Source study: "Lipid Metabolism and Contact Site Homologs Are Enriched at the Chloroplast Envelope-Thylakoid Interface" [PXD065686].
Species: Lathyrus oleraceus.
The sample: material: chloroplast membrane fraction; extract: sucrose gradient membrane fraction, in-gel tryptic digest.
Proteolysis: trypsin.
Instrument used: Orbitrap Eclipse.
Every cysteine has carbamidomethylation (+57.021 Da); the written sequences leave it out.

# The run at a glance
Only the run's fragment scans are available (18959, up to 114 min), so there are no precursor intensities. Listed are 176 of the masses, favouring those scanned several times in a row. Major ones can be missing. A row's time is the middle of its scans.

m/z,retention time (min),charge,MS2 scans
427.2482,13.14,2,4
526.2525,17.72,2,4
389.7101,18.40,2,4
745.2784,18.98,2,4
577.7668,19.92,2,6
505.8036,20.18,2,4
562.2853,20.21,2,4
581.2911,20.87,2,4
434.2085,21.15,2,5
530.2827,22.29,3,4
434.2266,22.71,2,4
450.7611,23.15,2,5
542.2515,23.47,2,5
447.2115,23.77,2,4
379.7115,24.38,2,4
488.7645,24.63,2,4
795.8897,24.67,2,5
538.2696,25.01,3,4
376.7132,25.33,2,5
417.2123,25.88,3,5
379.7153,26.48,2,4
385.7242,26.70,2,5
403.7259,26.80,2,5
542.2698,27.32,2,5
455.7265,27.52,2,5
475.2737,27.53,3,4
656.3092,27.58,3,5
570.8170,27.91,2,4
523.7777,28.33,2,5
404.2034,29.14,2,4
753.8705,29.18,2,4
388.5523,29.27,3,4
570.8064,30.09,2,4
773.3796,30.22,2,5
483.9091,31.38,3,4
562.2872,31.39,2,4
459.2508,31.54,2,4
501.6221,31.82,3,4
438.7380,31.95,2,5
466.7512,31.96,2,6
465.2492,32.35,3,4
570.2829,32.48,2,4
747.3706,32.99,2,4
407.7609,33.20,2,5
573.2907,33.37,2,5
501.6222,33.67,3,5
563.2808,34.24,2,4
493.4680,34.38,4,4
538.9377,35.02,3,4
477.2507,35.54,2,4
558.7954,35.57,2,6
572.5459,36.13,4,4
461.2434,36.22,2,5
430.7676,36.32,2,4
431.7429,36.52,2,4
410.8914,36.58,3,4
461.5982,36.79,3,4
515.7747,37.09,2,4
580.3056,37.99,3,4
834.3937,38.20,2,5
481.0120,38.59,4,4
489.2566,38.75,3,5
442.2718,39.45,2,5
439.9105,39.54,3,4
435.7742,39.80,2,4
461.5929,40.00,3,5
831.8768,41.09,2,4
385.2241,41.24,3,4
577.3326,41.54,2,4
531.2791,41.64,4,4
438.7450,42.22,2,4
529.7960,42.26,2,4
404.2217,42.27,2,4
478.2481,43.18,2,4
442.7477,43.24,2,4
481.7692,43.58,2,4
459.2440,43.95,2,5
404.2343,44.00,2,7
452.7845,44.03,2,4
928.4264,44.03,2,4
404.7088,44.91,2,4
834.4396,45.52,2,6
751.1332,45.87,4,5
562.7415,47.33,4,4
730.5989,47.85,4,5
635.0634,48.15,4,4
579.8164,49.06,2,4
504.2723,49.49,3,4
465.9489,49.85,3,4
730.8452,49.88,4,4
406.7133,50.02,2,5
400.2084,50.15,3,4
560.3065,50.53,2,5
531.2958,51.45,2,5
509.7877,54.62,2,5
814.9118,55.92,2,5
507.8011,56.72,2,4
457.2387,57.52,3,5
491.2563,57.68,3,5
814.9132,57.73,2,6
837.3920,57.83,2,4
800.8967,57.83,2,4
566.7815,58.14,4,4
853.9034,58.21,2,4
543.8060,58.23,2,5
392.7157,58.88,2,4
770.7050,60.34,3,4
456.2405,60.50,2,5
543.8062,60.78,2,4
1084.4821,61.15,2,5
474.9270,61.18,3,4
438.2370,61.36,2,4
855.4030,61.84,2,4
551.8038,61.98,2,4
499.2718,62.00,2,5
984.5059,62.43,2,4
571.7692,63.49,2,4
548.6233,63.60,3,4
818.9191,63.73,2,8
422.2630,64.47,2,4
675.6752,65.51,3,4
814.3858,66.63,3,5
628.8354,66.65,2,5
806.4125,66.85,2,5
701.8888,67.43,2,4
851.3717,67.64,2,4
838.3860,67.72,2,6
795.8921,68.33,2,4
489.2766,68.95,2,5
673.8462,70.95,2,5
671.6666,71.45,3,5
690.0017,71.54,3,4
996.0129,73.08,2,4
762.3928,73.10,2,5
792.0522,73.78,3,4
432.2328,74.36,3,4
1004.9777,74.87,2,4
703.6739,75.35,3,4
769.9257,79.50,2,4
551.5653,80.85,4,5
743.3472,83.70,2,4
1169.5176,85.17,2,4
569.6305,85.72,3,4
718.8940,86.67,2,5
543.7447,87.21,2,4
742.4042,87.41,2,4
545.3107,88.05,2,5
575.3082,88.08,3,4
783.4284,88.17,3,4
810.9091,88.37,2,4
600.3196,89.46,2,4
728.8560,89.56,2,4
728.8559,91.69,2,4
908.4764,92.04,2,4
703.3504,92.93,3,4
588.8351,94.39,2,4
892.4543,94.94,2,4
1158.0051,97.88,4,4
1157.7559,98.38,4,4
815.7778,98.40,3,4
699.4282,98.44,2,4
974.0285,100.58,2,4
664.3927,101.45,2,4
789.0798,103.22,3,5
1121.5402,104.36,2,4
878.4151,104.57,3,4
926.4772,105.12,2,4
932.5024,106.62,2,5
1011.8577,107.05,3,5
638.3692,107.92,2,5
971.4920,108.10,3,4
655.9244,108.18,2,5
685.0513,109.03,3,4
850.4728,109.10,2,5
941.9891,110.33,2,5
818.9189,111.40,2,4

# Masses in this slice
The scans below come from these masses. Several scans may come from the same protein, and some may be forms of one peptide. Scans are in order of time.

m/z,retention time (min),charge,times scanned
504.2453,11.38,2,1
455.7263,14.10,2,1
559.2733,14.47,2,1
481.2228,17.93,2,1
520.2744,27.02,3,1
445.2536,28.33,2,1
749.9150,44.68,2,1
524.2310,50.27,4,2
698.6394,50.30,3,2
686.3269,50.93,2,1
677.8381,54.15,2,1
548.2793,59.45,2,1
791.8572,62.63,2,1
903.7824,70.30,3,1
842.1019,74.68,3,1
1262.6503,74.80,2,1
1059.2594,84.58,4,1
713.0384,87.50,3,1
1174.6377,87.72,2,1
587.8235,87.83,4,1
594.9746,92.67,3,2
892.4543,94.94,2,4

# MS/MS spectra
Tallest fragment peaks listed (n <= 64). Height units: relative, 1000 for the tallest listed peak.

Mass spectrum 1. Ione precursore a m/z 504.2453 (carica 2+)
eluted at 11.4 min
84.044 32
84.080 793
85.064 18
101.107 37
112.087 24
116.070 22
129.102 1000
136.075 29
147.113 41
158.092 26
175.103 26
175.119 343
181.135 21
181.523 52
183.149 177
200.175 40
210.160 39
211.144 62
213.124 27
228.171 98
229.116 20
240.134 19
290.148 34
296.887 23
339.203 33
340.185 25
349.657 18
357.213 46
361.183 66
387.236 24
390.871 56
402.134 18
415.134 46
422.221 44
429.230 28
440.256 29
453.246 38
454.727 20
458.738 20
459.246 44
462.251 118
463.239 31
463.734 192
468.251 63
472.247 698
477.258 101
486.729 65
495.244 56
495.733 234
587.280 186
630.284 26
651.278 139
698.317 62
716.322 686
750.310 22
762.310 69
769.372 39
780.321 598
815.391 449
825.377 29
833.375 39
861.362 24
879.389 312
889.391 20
Candidate: KVEM[Oxidation]DDVR (strong)
Annotated peaks:
84.044: immonium E-H2O
84.080: immonium K-NH3
101.107: a1
112.087: immonium R-NH3
158.092: y1-NH3
175.119: y1
200.175: a2
210.160: b2-H2O
211.144: b2-NH3
228.171: b2
339.203: b3-H2O
340.185: b3-NH3
357.213: b3
472.247: parent-CH4SO++
495.244: parent-H2O++
495.733: parent-NH3++
587.280: y5-CH4SO
651.278: y5
716.322: y6-CH4SO
762.310: y6-H2O
769.372: b7-CH4SO
780.321: y6
815.391: y7-CH4SO
833.375: b7
879.389: y7

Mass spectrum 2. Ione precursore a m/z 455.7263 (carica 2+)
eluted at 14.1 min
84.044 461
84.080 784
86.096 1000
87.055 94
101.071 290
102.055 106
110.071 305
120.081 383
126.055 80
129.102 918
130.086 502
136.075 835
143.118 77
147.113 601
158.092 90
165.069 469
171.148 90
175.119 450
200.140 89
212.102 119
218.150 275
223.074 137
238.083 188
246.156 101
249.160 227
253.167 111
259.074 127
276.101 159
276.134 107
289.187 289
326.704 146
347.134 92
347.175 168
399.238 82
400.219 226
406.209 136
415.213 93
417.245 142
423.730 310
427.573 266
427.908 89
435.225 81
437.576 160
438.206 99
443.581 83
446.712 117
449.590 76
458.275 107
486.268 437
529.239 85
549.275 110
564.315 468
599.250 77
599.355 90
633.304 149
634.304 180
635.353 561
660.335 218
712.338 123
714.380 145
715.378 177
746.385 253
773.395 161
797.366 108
Candidate: M[Oxidation]QAFQAAK (very strong)
Annotated peaks:
84.044: immonium Q-NH3
84.080: immonium K-NH3
101.071: immonium Q
120.081: immonium F
129.102: y1-H2O
130.086: y1-NH3
147.113: y1
200.140: y2-H2O
212.102: b2-CH4SO
218.150: y2
259.074: b2-NH3
276.101: b2
289.187: y3
347.134: b3
399.238: y4-H2O
400.219: y4-NH3
417.245: y4
423.730: parent-CH4SO++
564.315: y5
635.353: y6
746.385: y7-NH3

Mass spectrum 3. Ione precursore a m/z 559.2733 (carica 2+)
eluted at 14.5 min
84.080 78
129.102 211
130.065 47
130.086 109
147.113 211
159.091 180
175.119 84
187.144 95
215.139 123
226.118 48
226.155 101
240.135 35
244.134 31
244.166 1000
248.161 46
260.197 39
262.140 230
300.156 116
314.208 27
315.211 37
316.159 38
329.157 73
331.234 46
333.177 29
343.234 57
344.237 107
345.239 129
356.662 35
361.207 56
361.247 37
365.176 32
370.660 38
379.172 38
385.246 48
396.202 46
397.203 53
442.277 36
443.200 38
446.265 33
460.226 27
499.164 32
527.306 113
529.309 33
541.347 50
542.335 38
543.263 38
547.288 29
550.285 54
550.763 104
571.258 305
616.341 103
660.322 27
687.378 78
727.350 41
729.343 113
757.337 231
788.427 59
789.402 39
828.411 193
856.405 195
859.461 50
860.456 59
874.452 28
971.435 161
Candidate: RGDNQWVDK (very strong)
Annotated peaks:
84.080: immonium K-NH3
129.102: y1-H2O
130.086: y1-NH3
147.113: y1
159.091: immonium W
262.140: y2
329.157: b3
361.207: y3
370.660: b6-NH3++
379.172: b6++
443.200: b4
543.263: a5
547.288: y4
550.763: parent-NH3++
571.258: b5
729.343: a6
757.337: b6
828.411: a7
856.405: b7
971.435: b8

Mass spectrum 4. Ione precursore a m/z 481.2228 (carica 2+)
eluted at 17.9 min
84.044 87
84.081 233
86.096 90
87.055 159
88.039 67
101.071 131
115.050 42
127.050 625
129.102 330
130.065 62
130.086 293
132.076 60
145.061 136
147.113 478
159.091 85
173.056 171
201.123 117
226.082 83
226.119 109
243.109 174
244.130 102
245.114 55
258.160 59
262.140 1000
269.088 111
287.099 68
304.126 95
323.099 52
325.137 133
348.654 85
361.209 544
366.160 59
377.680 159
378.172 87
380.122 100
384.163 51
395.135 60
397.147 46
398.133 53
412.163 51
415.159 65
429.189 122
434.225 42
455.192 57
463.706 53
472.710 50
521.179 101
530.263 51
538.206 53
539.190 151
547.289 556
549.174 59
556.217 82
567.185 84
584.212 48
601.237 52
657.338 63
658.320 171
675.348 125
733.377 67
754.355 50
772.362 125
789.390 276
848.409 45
Relative to scan 3, this peptide measures about 156.10 Da lighter. Shared peaks include that scan's y1, y2, y3 and y4. Moved by the same mass: scan 3's b3 to 173.056 (b2 here), b4 to 287.099 (b3 here), b5 to 415.159 (b4 here), b6 to 601.237 (b5 here).
Candidate: GDNQWVDK (very strong)
Annotated peaks:
84.044: immonium Q-NH3
84.081: immonium K-NH3
87.055: immonium N
88.039: immonium D
101.071: immonium Q
129.102: y1-H2O
130.086: y1-NH3
145.061: a2
147.113: y1
159.091: immonium W
173.056: b2
243.109: int. NQ
244.130: y2-H2O
245.114: y2-NH3
262.140: y2
269.088: b3-H2O
287.099: b3
361.209: y3
397.147: b4-H2O
398.133: b4-NH3
415.159: b4
429.189: int. NQW
472.710: parent-NH3++
530.263: y4-NH3
547.289: y4
584.212: b5-NH3
601.237: b5
657.338: y5-H2O
658.320: y5-NH3
675.348: y5
772.362: y6-NH3
789.390: y6

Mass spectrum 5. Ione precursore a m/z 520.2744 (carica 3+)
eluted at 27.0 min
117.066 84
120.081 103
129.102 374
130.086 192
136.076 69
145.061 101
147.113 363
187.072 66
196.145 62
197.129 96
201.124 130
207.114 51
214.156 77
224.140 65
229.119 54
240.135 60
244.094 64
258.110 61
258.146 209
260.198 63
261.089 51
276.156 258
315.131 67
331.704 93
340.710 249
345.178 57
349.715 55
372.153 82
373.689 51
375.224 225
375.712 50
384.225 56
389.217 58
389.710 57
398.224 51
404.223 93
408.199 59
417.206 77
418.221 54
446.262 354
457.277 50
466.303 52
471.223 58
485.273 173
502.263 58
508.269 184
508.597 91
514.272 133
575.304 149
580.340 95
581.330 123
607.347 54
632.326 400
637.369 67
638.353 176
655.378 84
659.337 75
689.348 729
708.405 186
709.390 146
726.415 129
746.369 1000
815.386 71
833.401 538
Candidate: QLKLDGASGGGEAVEK (very strong)
Annotated peaks:
117.066: int. SG-CO
129.102: y1-H2O
130.086: y1-NH3
145.061: int. SG
147.113: y1
187.072: int. GE
201.124: int. LD-CO
214.156: a2
224.140: b2-H2O
229.119: int. LD
244.094: int. DGA
258.110: int. GEA
258.146: y2-H2O
276.156: y2
315.131: int. GGEA
345.178: y7++
373.689: y8++
375.224: y3
398.224: b8-H2O++
408.199: y9-H2O++
417.206: y9++
446.262: y4
466.303: b4-NH3
514.272: parent-H2O+++
575.304: y5
581.330: b5-NH3
632.326: y6
637.369: b6-H2O
638.353: b6-NH3
655.378: b6
659.337: y14++
689.348: y7
708.405: b7-H2O
709.390: b7-NH3
726.415: b7
746.369: y8
815.386: y9-H2O
833.401: y9

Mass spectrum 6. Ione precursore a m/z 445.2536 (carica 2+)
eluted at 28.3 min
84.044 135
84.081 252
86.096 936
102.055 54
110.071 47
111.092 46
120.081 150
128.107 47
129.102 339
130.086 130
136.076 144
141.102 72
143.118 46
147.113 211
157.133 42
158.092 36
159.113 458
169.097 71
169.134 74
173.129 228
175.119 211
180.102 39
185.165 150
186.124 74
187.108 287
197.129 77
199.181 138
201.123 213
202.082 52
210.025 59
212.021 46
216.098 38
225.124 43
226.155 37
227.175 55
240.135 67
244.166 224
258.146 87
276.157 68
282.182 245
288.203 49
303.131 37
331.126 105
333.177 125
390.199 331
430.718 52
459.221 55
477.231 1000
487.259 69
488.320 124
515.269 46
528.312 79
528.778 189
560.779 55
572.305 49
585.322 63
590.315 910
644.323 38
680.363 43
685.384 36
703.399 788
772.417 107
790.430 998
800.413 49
Candidate: VSLLSGGEK (very strong)
Annotated peaks:
84.044: immonium E-H2O
84.081: immonium K-NH3
86.096: immonium L/I
102.055: immonium E
129.102: y1-H2O
130.086: y1-NH3
147.113: y1
159.113: a2
169.097: b2-H2O
173.129: int. SL-CO
187.108: b2
199.181: int. LL-CO
201.123: int. SL
202.082: int. SGG
227.175: int. LL
258.146: y2-H2O
276.157: y2
282.182: b3-H2O
331.126: int. SGGE
333.177: y3
390.199: y4
459.221: y5-H2O
477.231: y5
572.305: y6-H2O
590.315: y6
685.384: y7-H2O
703.399: y7
772.417: y8-H2O
790.430: y8

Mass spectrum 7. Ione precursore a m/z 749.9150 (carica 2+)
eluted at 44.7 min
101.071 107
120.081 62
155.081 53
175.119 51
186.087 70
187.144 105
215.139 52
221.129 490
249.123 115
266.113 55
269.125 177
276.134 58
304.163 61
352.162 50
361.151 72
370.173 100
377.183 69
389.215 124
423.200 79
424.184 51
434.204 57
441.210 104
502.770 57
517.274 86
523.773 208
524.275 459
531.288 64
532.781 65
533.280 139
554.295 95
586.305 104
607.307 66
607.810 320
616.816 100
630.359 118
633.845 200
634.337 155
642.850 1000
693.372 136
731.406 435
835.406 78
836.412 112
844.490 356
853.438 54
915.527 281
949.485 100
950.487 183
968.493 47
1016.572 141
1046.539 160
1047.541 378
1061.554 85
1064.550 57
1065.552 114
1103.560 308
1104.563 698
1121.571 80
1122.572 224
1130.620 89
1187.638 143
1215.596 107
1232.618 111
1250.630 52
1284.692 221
Candidate: ITPGNTAITLQGNAK (very strong)
Annotated peaks:
101.071: immonium Q
187.144: a2
215.139: b2
269.125: int. PGN
370.173: int. TPGN
389.215: y4
441.210: int. PGNTA
517.274: y5
554.295: int. PGNTAI
630.359: y6
633.845: y13-H2O++
634.337: y13-NH3++
642.850: y13++
693.372: y14++
731.406: y7
844.490: y8
915.527: y9
1016.572: y10
1130.620: y11
1187.638: y12
1284.692: y13

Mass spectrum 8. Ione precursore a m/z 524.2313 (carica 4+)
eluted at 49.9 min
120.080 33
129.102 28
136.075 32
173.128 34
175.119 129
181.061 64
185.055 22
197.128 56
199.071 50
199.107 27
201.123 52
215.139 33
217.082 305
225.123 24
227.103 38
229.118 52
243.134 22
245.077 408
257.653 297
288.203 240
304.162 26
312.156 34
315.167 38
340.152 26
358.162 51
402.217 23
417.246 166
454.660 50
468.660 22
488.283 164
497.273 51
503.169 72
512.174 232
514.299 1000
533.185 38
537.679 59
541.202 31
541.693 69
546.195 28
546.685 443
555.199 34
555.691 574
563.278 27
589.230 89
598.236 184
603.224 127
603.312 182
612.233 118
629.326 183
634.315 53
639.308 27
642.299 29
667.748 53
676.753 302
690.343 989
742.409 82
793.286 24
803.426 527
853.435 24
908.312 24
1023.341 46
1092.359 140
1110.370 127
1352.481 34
Candidate: SSNHN[Deamidated]HDDDSIEIDPELR (weak); else SSN[Deamidated]HNHDDDSIEIDPELR (weak)
Annotated peaks under the best match:
173.128: int. SI-CO
175.119: y1
199.107: int. PE-CO
201.123: int. SI
215.139: int. IE-CO
225.123: int. IE-H2O
227.103: int. PE
229.118: int. ID
243.134: int. IE
257.653: y4++
288.203: y2
315.167: y5++
340.152: int. EID-H2O
358.162: int. EID
417.246: y3
454.660: b8++
497.273: y4-NH3
503.169: b9-H2O++
512.174: b9++
514.299: y4
541.202: b5
546.685: b10-H2O++
555.691: b10++
603.224: b11-H2O++
612.233: b11++
629.326: y5
667.748: b12-H2O++
676.753: b12++
742.409: y6
793.286: b7
853.435: y7-H2O
908.312: b8
1023.341: b9
1092.359: b10-H2O
1110.370: b10

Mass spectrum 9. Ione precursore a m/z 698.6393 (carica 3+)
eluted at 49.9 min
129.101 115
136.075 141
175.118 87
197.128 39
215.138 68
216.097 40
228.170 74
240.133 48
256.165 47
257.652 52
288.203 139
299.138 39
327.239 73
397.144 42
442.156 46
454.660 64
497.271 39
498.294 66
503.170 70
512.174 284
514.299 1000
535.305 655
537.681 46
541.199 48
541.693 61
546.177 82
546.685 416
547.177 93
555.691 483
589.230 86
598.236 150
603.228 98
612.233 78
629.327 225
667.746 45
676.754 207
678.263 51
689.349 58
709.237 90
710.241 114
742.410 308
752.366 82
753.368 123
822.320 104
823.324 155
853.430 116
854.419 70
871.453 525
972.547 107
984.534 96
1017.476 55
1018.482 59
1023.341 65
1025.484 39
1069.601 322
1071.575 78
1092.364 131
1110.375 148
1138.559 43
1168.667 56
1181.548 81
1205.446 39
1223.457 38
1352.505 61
Candidate: SSNHN[Deamidated]HDDDSIEIDPELR (weak); else SSN[Deamidated]HNHDDDSIEIDPELR (very weak)
Annotated peaks under the best match:
175.118: y1
257.652: y4++
288.203: y2
397.144: b7++
454.660: b8++
497.271: y4-NH3
503.170: b9-H2O++
512.174: b9++
514.299: y4
541.199: b5
546.685: b10-H2O++
547.177: b10-NH3++
555.691: b10++
603.228: b11-H2O++
612.233: b11++
629.327: y5
667.746: b12-H2O++
676.754: b12++
678.263: b6
742.410: y6
854.419: y7-NH3
871.453: y7
984.534: y8
1023.341: b9
1071.575: y9
1092.364: b10-H2O
1110.375: b10
1205.446: b11-H2O
1223.457: b11
1352.505: b12

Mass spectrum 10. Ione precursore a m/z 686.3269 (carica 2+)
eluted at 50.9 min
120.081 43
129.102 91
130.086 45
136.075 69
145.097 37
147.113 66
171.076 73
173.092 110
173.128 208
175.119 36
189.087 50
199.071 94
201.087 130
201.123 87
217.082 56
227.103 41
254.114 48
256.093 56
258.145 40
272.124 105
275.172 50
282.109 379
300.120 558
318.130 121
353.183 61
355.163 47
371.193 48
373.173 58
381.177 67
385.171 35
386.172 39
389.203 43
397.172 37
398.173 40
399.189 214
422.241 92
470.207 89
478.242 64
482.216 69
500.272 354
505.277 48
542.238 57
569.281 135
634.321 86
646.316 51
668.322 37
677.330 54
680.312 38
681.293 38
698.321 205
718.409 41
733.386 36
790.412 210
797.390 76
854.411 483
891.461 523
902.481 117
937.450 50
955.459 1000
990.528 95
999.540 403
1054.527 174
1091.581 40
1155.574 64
Candidate: N[Deamidated]TTVTGVEM[Oxidation]FQK (very strong)
Annotated peaks:
120.081: immonium F
129.102: y1-H2O
130.086: y1-NH3
147.113: y1
173.128: int. TV-CO
189.087: a2
199.071: b2-H2O
201.123: int. TV
217.082: b2
258.145: y2-NH3
275.172: y2
300.120: b3-H2O
318.130: b3
422.241: y3
505.277: y4-CH4SO
569.281: y4
634.321: y5-CH4SO
677.330: parent-H2O++
680.312: y5-H2O
681.293: y5-NH3
698.321: y5
733.386: y6-CH4SO
790.412: y7-CH4SO
797.390: y6
854.411: y7
891.461: y8-CH4SO
937.450: y8-H2O
955.459: y8
990.528: y9-CH4SO
1054.527: y9
1091.581: y10-CH4SO
1155.574: y10

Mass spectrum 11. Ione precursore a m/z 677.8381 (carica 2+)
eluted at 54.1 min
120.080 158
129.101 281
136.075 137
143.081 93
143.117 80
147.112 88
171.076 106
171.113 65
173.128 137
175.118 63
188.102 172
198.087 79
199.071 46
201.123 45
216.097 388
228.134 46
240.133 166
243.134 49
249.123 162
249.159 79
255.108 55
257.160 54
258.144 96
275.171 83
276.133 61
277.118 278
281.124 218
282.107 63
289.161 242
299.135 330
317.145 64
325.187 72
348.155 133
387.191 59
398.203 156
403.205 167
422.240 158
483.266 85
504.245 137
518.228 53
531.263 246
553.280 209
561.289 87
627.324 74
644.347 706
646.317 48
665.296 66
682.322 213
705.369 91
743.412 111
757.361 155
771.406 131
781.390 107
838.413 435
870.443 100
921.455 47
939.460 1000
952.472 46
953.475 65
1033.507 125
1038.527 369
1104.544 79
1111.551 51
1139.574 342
Compared with scan 10, the neutral mass is about 16.98 Da lighter. The peaks in common include that scan's y1, y2 and y3.
Candidate: NTTVTGVEMFQK (very strong)
Annotated peaks:
120.080: immonium F
129.101: y1-H2O
147.112: y1
173.128: int. TV-CO
188.102: a2
198.087: b2-H2O
199.071: b2-NH3
201.123: int. TV
216.097: b2
257.160: y2-H2O
258.144: y2-NH3
275.171: y2
276.133: int. FQ
299.135: b3-H2O
317.145: b3
398.203: b4-H2O
422.240: y3
553.280: y4
561.289: y10-H2O++
665.296: y5-NH3
682.322: y5
781.390: y6
838.413: y7
921.455: y8-H2O
939.460: y8
1038.527: y9
1139.574: y10

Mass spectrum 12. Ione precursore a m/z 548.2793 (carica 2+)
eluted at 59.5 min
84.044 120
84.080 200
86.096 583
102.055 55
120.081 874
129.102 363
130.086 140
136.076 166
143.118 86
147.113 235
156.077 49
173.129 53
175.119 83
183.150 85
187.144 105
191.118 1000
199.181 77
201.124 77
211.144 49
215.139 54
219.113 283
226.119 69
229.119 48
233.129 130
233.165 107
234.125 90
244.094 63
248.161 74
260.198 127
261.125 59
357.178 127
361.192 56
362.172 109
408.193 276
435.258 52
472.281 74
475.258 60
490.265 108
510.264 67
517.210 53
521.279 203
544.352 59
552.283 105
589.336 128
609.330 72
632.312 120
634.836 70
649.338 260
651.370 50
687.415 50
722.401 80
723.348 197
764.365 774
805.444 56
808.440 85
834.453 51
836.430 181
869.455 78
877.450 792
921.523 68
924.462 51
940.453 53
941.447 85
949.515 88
Candidate: AFLDQLCTK (very strong)
Annotated peaks:
84.044: immonium Q-NH3
84.080: immonium K-NH3
86.096: immonium L/I
120.081: immonium F
129.102: y1-H2O
130.086: y1-NH3
147.113: y1
191.118: a2
201.124: int. LD-CO
219.113: b2
229.119: int. LD
244.094: int. DQ
248.161: y2
357.178: int. LDQ
408.193: y3
517.210: int. DQLC
521.279: y4
632.312: y5-NH3
649.338: y5
764.365: y6
877.450: y7

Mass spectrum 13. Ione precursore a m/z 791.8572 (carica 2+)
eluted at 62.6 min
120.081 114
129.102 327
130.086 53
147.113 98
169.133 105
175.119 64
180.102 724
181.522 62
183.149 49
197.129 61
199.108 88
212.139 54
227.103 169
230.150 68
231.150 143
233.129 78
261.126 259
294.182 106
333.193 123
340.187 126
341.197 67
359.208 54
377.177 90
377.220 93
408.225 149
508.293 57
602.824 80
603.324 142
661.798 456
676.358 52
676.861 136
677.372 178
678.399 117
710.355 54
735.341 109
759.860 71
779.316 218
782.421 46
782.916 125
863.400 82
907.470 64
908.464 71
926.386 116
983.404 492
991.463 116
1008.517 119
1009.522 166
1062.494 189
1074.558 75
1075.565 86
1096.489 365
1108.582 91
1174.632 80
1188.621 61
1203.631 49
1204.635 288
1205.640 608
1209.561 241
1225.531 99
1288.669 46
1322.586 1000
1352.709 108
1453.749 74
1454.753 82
Candidate: LM[Oxidation]PELGFGTEDSDR (very strong)
Annotated peaks:
120.081: immonium F
175.119: y1
197.129: b2-CH4SO
233.129: a2
261.126: b2
294.182: b3-CH4SO
340.187: int. PEL
377.177: y3
661.798: y12++
759.860: parent-CH4SO++
779.316: y7
926.386: y8
983.404: y9
1096.489: y10
1225.531: y11
1322.586: y12

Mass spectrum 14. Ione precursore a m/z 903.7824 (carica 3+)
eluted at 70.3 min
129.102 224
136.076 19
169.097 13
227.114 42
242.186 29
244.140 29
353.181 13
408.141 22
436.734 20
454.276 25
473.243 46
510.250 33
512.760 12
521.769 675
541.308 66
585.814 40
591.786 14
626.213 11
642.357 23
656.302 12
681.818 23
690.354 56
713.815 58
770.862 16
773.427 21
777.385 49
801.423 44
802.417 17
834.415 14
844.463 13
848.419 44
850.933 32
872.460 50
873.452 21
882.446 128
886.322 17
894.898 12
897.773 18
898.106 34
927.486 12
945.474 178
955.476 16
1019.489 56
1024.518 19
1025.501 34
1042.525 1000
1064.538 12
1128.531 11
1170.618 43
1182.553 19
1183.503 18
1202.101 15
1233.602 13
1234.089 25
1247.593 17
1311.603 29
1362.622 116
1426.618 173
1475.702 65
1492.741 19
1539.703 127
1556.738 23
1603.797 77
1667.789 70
Candidate: SRPLSPYAM[Oxidation]YEDLKPPASPSPSFR (very strong)
Annotated peaks:
136.076: immonium Y
169.097: int. PA
227.114: b2-NH3
242.186: int. LK
244.140: b2
353.181: int. PPAS
408.141: int. YED
436.734: b8++
454.276: b4
473.243: y9++
510.250: b9++
512.760: y10-H2O++
521.769: y10++
541.308: b5
585.814: y11++
591.786: b10++
642.357: y12++
656.302: b11++
690.354: y6
713.815: b12++
773.427: a7
777.385: y7
801.423: b7
834.415: b14++
844.463: a8
848.419: y8
872.460: b8
882.446: parent-CH4SO+++
897.773: parent-H2O+++
898.106: parent-NH3+++
945.474: y9
1019.489: b9
1024.518: y10-H2O
1025.501: y10-NH3
1042.525: y10
1128.531: y20++
1170.618: y11
1182.553: b10
1233.602: y22++
1247.593: b11-CH4SO
1311.603: b11
1362.622: b12-CH4SO
1426.618: b12
1475.702: b13-CH4SO
1539.703: b13
1603.797: b14-CH4SO
1667.789: b14

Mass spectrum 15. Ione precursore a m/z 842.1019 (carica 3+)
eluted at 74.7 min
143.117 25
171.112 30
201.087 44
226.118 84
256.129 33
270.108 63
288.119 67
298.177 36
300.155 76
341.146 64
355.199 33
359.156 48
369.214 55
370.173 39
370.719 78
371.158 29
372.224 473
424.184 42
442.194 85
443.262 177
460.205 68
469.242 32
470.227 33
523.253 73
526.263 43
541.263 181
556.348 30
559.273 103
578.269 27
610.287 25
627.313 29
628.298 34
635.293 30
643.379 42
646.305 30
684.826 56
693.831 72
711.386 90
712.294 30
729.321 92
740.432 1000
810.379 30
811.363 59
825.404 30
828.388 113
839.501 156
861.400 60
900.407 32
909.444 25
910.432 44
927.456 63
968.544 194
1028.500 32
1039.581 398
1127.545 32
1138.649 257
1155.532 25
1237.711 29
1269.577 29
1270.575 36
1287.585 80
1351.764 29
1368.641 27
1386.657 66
Candidate: ADTATVSNTGPSANVVAEVPSIAPQK (very strong)
Annotated peaks:
143.117: int. VA-CO
171.112: int. VA
201.087: int. AE
226.118: int. PQ
256.129: int. TGP
270.108: b3-H2O
288.119: b3
298.177: int. PSI
300.155: int. VAE
341.146: b4-H2O
355.199: y3-NH3
359.156: b4
369.214: int. PSIA
370.173: int. NTGP
370.719: y7++
372.224: y3
442.194: b5-H2O
443.262: y4
460.205: b5
469.242: int. PSANV
541.263: b6-H2O
556.348: y5
559.273: b6
628.298: b7-H2O
643.379: y6
646.305: b7
740.432: y7
839.501: y8
861.400: b9
900.407: b10-H2O
968.544: y9
1039.581: y10
1138.649: y11
1155.532: b13-H2O
1237.711: y12
1269.577: b14-H2O
1270.575: b14-H2O M+1
1287.585: b14
1351.764: y13
1368.641: b15-H2O
1386.657: b15

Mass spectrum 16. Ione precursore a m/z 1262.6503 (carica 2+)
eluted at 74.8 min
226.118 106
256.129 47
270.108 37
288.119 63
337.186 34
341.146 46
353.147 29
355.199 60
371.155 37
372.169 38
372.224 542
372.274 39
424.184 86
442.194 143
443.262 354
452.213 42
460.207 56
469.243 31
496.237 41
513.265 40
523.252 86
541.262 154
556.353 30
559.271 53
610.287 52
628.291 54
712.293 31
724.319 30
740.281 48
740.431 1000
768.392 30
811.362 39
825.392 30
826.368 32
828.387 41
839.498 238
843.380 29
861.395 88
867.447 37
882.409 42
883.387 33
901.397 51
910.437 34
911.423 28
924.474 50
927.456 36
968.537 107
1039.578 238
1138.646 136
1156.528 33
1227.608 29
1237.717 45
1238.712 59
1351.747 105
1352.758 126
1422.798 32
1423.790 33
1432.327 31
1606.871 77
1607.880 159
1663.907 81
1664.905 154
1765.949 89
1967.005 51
Same neutral mass as scan 15, at another charge and at about the same time. The peaks in common include that scan's y4, y7, y8, y9, y10, y11, y12 and y13.
Candidate: ADTATVSNTGPSANVVAEVPSIAPQK (very strong)
Annotated peaks:
226.118: int. PQ
256.129: int. TGP
270.108: b3-H2O
288.119: b3
341.146: b4-H2O
355.199: y3-NH3
372.224: y3
442.194: b5-H2O
443.262: y4
460.207: b5
469.243: int. PSANV
541.262: b6-H2O
559.271: b6
628.291: b7-H2O
740.431: y7
839.498: y8
843.380: b9-H2O
861.395: b9
901.397: b10-NH3
968.537: y9
1039.578: y10
1138.646: y11
1237.717: y12
1238.712: y12 M+1
1351.747: y13
1352.758: y13 M+1
1422.798: y14
1423.790: y14 M+1
1606.871: y16
1663.907: y17
1664.905: y17 M+1

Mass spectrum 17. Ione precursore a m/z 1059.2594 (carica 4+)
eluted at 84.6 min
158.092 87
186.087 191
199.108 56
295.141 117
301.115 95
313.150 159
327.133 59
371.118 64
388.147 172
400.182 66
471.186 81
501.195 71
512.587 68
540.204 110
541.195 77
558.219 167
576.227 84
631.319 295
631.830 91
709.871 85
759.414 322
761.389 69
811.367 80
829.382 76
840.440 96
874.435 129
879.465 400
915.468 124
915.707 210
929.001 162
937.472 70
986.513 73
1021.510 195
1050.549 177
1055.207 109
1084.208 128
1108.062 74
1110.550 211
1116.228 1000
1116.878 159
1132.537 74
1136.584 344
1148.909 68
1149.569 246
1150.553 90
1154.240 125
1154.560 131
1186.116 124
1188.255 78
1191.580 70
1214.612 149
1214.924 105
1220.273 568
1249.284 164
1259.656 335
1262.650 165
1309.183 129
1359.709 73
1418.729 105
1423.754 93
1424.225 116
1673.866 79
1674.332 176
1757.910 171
Candidate: NADSTSPTNPSSNDQTVFVGDKDVPLEGVIQFDKPNSSAR (very strong)
Annotated peaks:
158.092: a2
186.087: b2
199.108: int. PT
295.141: int. PTN-H2O
301.115: b3
313.150: int. PTN
371.118: b4-NH3
388.147: b4
400.182: int. SPTN
471.186: b5-H2O
501.195: int. PSSND
558.219: b6-H2O
576.227: b6
631.319: y6
631.830: y11++
709.871: y13++
759.414: y7
874.435: y8
879.465: y16++
929.001: y17++
986.513: y18++
1021.510: y9
1050.549: y19++
1108.062: y20++
1116.228: y31+++
1132.537: y10-NH3
1136.584: y21++
1149.569: y10
1154.240: y32+++
1186.116: y22++
1220.273: y34+++
1249.284: y35+++
1259.656: y23++
1262.650: y11
1309.183: y24++
1359.709: y25++
1418.729: y13
1423.754: y26++
1757.910: y16

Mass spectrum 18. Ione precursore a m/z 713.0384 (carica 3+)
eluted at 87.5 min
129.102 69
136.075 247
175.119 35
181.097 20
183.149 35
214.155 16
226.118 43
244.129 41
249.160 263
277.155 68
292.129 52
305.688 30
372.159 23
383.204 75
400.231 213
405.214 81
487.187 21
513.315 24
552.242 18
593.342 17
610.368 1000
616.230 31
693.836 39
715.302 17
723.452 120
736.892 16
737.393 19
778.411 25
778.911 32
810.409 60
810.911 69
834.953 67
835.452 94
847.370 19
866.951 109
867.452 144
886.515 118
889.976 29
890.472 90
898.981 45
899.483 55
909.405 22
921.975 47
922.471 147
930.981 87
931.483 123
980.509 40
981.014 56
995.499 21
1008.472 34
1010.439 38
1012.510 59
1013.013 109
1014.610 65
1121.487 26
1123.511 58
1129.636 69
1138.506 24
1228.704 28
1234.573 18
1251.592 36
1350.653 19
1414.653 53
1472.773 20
Candidate: IYQLM[Oxidation]DEVDKYIPIPQR (very strong)
Annotated peaks:
136.075: immonium Y
175.119: y1
226.118: int. PQ
244.129: int. DK
249.160: a2
277.155: b2
292.129: int. YQ
305.688: y5++
383.204: y3-NH3
400.231: y3
405.214: b3
513.315: y4
593.342: y5-NH3
610.368: y5
723.452: y6
736.892: y12++
737.393: y12++ M+1
778.411: y13-CH4SO++
778.911: y13-CH4SO++ M+1
810.409: y13++
810.911: y13++ M+1
834.953: y14-CH4SO++
835.452: y14-CH4SO++ M+1
866.951: y14++
867.452: y14++ M+1
886.515: y7
898.981: y15-CH4SO++
899.483: y15-CH4SO++ M+1
909.405: b7
921.975: y15-H2O++
922.471: y15-NH3++
930.981: y15++
931.483: y15++ M+1
980.509: y16-CH4SO++
981.014: y16-CH4SO++ M+1
1008.472: b8
1012.510: y16++
1013.013: y16++ M+1
1014.610: y8
1129.636: y9
1228.704: y10
1234.573: b10-NH3
1251.592: b10
1350.653: b11-CH4SO
1414.653: b11
1472.773: y12

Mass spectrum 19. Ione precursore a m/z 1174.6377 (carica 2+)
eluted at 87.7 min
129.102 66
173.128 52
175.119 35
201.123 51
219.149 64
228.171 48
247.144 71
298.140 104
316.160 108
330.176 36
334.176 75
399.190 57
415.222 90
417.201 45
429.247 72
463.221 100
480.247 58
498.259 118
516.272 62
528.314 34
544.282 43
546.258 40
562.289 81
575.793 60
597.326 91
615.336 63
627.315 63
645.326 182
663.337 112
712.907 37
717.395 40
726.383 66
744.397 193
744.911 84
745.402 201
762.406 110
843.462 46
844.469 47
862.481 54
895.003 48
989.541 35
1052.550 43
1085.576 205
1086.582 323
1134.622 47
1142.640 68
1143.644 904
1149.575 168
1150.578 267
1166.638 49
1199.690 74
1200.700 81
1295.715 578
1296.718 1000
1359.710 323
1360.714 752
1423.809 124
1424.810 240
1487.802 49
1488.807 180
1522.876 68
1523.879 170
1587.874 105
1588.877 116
Candidate: VFSIDTVVKPLPPVM[Oxidation]AYNVSR (strong)
Annotated peaks:
175.119: y1
219.149: a2
247.144: b2
316.160: b3-H2O
334.176: b3
415.222: int. DTVV
417.201: int. SIDT
429.247: b4-H2O
463.221: int. FSID
544.282: b5-H2O
562.289: b5
645.326: b6-H2O
663.337: b6
744.397: y13++
762.406: b7
843.462: y15++
1085.576: y10-CH4SO
1142.640: parent-CH4SO++
1149.575: y10
1199.690: b11
1200.700: b11 M+1
1295.715: y12-CH4SO
1359.710: y12
1423.809: y13-CH4SO
1487.802: y13
1522.876: y14-CH4SO

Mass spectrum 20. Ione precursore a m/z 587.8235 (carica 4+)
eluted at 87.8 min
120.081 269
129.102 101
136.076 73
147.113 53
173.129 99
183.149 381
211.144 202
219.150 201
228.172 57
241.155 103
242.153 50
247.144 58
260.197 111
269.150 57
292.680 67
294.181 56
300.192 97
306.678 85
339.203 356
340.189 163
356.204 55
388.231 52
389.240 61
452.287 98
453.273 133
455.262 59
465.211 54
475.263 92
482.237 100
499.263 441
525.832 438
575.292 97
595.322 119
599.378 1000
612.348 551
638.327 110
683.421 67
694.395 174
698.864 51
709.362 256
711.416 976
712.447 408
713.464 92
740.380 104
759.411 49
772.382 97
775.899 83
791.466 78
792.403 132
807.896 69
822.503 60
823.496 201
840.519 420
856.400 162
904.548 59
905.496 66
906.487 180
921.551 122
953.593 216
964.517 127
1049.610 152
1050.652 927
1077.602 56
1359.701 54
Candidate: VFSIDTVVKPLPPVM[Oxidation]AYNVSR (strong)
Annotated peaks:
120.081: immonium F
136.076: immonium Y
219.150: a2
247.144: b2
475.263: y4
575.292: y10++
638.327: y5
709.362: y6
792.403: y7-CH4SO
856.400: y7
1359.701: y12
Probably co-isolated: KQNQLVPLQIPLELK, charge 3, m/z 587.69; its peaks: y1 147.113, y2 260.197, y3 389.240, b4 499.263, y5 599.378, b5 612.348, b6 711.416, y7 840.519, b8 921.551, b9 1049.610, y9 1050.652

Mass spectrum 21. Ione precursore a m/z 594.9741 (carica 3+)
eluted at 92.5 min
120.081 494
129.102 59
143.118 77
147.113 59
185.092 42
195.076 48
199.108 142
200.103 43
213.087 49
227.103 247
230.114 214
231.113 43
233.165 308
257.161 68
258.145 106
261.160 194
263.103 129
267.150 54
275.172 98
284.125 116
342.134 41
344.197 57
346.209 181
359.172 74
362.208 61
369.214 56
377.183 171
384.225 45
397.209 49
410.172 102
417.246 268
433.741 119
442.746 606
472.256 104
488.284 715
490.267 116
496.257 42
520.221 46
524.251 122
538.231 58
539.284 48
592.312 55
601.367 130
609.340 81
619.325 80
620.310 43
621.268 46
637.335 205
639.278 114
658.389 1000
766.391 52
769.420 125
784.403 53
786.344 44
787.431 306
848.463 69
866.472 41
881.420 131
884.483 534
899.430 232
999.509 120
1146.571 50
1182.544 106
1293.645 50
Candidate: IFTQFFDPEGIAAAQK (very strong)
Annotated peaks:
120.081: immonium F
129.102: y1-H2O
147.113: y1
185.092: int. DP-CO
199.108: int. PE-CO
200.103: int. AQ
213.087: int. DP
227.103: int. PE
230.114: int. TQ
233.165: a2
257.161: y2-H2O
258.145: y2-NH3
261.160: b2
263.103: int. FD
275.172: y2
284.125: int. PEG
344.197: b3-H2O
346.209: y3
359.172: int. FTQ-H2O
362.208: b3
377.183: int. FTQ
397.209: int. PEGI
410.172: int. FFD
417.246: y4
433.741: y9-H2O++
442.746: y9++
472.256: b4-H2O
488.284: y5
490.267: b4
524.251: int. FTQF
538.231: int. QFFD
539.284: int. PEGIAA
601.367: y6
609.340: a5
619.325: b5-H2O
620.310: b5-NH3
637.335: b5
658.389: y7
766.391: b6-H2O
769.420: y8-H2O
784.403: b6
787.431: y8
866.472: y9-H2O
881.420: b7-H2O
884.483: y9
899.430: b7
999.509: y10
1146.571: y11
1182.544: b10
1293.645: y12

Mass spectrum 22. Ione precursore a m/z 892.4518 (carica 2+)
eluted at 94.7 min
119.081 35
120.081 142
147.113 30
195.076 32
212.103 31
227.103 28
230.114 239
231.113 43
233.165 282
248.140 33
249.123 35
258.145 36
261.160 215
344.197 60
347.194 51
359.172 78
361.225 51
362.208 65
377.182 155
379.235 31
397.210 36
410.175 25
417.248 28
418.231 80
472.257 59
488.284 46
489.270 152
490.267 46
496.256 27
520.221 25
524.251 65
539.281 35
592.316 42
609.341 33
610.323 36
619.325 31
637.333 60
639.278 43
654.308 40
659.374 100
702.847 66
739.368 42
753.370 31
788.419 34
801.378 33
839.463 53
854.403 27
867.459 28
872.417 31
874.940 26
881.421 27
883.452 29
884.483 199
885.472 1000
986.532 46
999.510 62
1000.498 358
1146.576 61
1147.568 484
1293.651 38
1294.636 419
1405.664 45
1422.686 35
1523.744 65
Against scan 21, this peptide measures about 0.99 Da heavier. Shared peaks include that scan's b2, b3, b4, b5 and y1. Moved by the same mass: scan 21's y3 to 347.194, y4 to 418.231, y5 to 489.270, y7 to 659.374, y8 to 788.419.
Candidate: IFTQFFDPEGIAAAQ[Deamidated]K (very strong)
Annotated peaks:
120.081: immonium F
147.113: y1
212.103: int. TQ-H2O
227.103: int. PE
230.114: int. TQ
231.113: int. FT-H2O
233.165: a2
249.123: int. FT
258.145: y2-H2O
261.160: b2
344.197: b3-H2O
347.194: y3
359.172: int. FTQ-H2O
362.208: b3
377.182: int. FTQ
397.210: int. PEGI
410.175: int. FFD
418.231: y4
472.257: b4-H2O
489.270: y5
490.267: b4
524.251: int. FTQF
539.281: int. PEGIAA
609.341: a5
619.325: b5-H2O
637.333: b5
659.374: y7
702.847: y13-H2O++
753.370: y14-H2O++
788.419: y8
867.459: y9-H2O
881.421: b7-H2O
883.452: parent-H2O++
885.472: y9
1000.498: y10
1147.568: y11
1294.636: y12
1405.664: y13-NH3
1422.686: y13
1523.744: y14

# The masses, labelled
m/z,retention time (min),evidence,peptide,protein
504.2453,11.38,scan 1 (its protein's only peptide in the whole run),KVEM[Oxidation]DDVR,Uncharacterized protein (A0A9D5BJ17) (rests on one peptide)
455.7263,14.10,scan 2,M[Oxidation]QAFQAAK,ABC transporter F member 5 (A0A9D5AEN5)
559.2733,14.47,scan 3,RGDNQWVDK,tufA (or a close relative)
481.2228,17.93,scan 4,GDNQWVDK,tufA (or a close relative)
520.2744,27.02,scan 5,QLKLDGASGGGEAVEK,TIC62
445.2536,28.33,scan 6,VSLLSGGEK,ABC transporter F member 5 (A0A9D5AEN5)
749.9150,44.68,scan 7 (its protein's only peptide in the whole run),ITPGNTAITLQGNAK,Non-seed lectin (P16270) (rests on one peptide)
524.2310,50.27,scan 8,SSNHN[Deamidated]HDDDSIEIDPELR (site uncertain),Uncharacterized protein (A0A9D4VXI3)
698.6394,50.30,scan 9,SSNHN[Deamidated]HDDDSIEIDPELR (site uncertain),Uncharacterized protein (A0A9D4VXI3)
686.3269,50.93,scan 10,N[Deamidated]TTVTGVEM[Oxidation]FQK,tufA
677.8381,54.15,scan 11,NTTVTGVEMFQK,tufA
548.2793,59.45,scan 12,AFLDQLCTK,ABC transporter F member 5 (A0A9D5AEN5)
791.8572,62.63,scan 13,LM[Oxidation]PELGFGTEDSDR,ABC transporter F member 5 (A0A9D5AEN5)
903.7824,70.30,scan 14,SRPLSPYAM[Oxidation]YEDLKPPASPSPSFR,TIC62
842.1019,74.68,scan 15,ADTATVSNTGPSANVVAEVPSIAPQK,TIC62
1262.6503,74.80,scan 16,ADTATVSNTGPSANVVAEVPSIAPQK,TIC62
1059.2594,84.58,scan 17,NADSTSPTNPSSNDQTVFVGDKDVPLEGVIQFDKPNSSAR,Transmembrane protein (A0A9D4W0B2)
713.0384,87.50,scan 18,IYQLM[Oxidation]DEVDKYIPIPQR,tufA
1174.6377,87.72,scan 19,VFSIDTVVKPLPPVM[Oxidation]AYNVSR,Uncharacterized protein (A0A9D4VXI3)
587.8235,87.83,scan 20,VFSIDTVVKPLPPVM[Oxidation]AYNVSR,Uncharacterized protein (A0A9D4VXI3)
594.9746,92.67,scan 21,IFTQFFDPEGIAAAQK,Uncharacterized protein (A0A9D4VXI3)
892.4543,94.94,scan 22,IFTQFFDPEGIAAAQ[Deamidated]K,Uncharacterized protein (A0A9D4VXI3)

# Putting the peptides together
- Scans 2, 6, 12 and 13: 4 peptides of ABC transporter F member 5 (KIW84_052087, A0A9D5AEN5). These scans cover residues 252-265, 327-335, 551-559 and 682-689 of its 702 residues.
- Scans 3, 4, 10, 11 and 18: 4 peptides of Elongation factor Tu, chloroplastic (tufA, O24310). These scans cover residues 269-294 and 342-353 of its 488 residues. 2 of the peptides could also come from a close relative.
- Scans 5, 14, 15 and 16: 3 peptides of Protein TIC 62, chloroplastic (TIC62, Q8SKU2). These scans cover residues 134-149, 349-374 and 509-532 of its 534 residues.
- Scans 8, 9, 19, 20, 21 and 22: 3 peptides of Uncharacterized protein (KIW84_076220, A0A9D4VXI3). These scans cover residues 48-65, 78-98 and 106-121 of its 135 residues.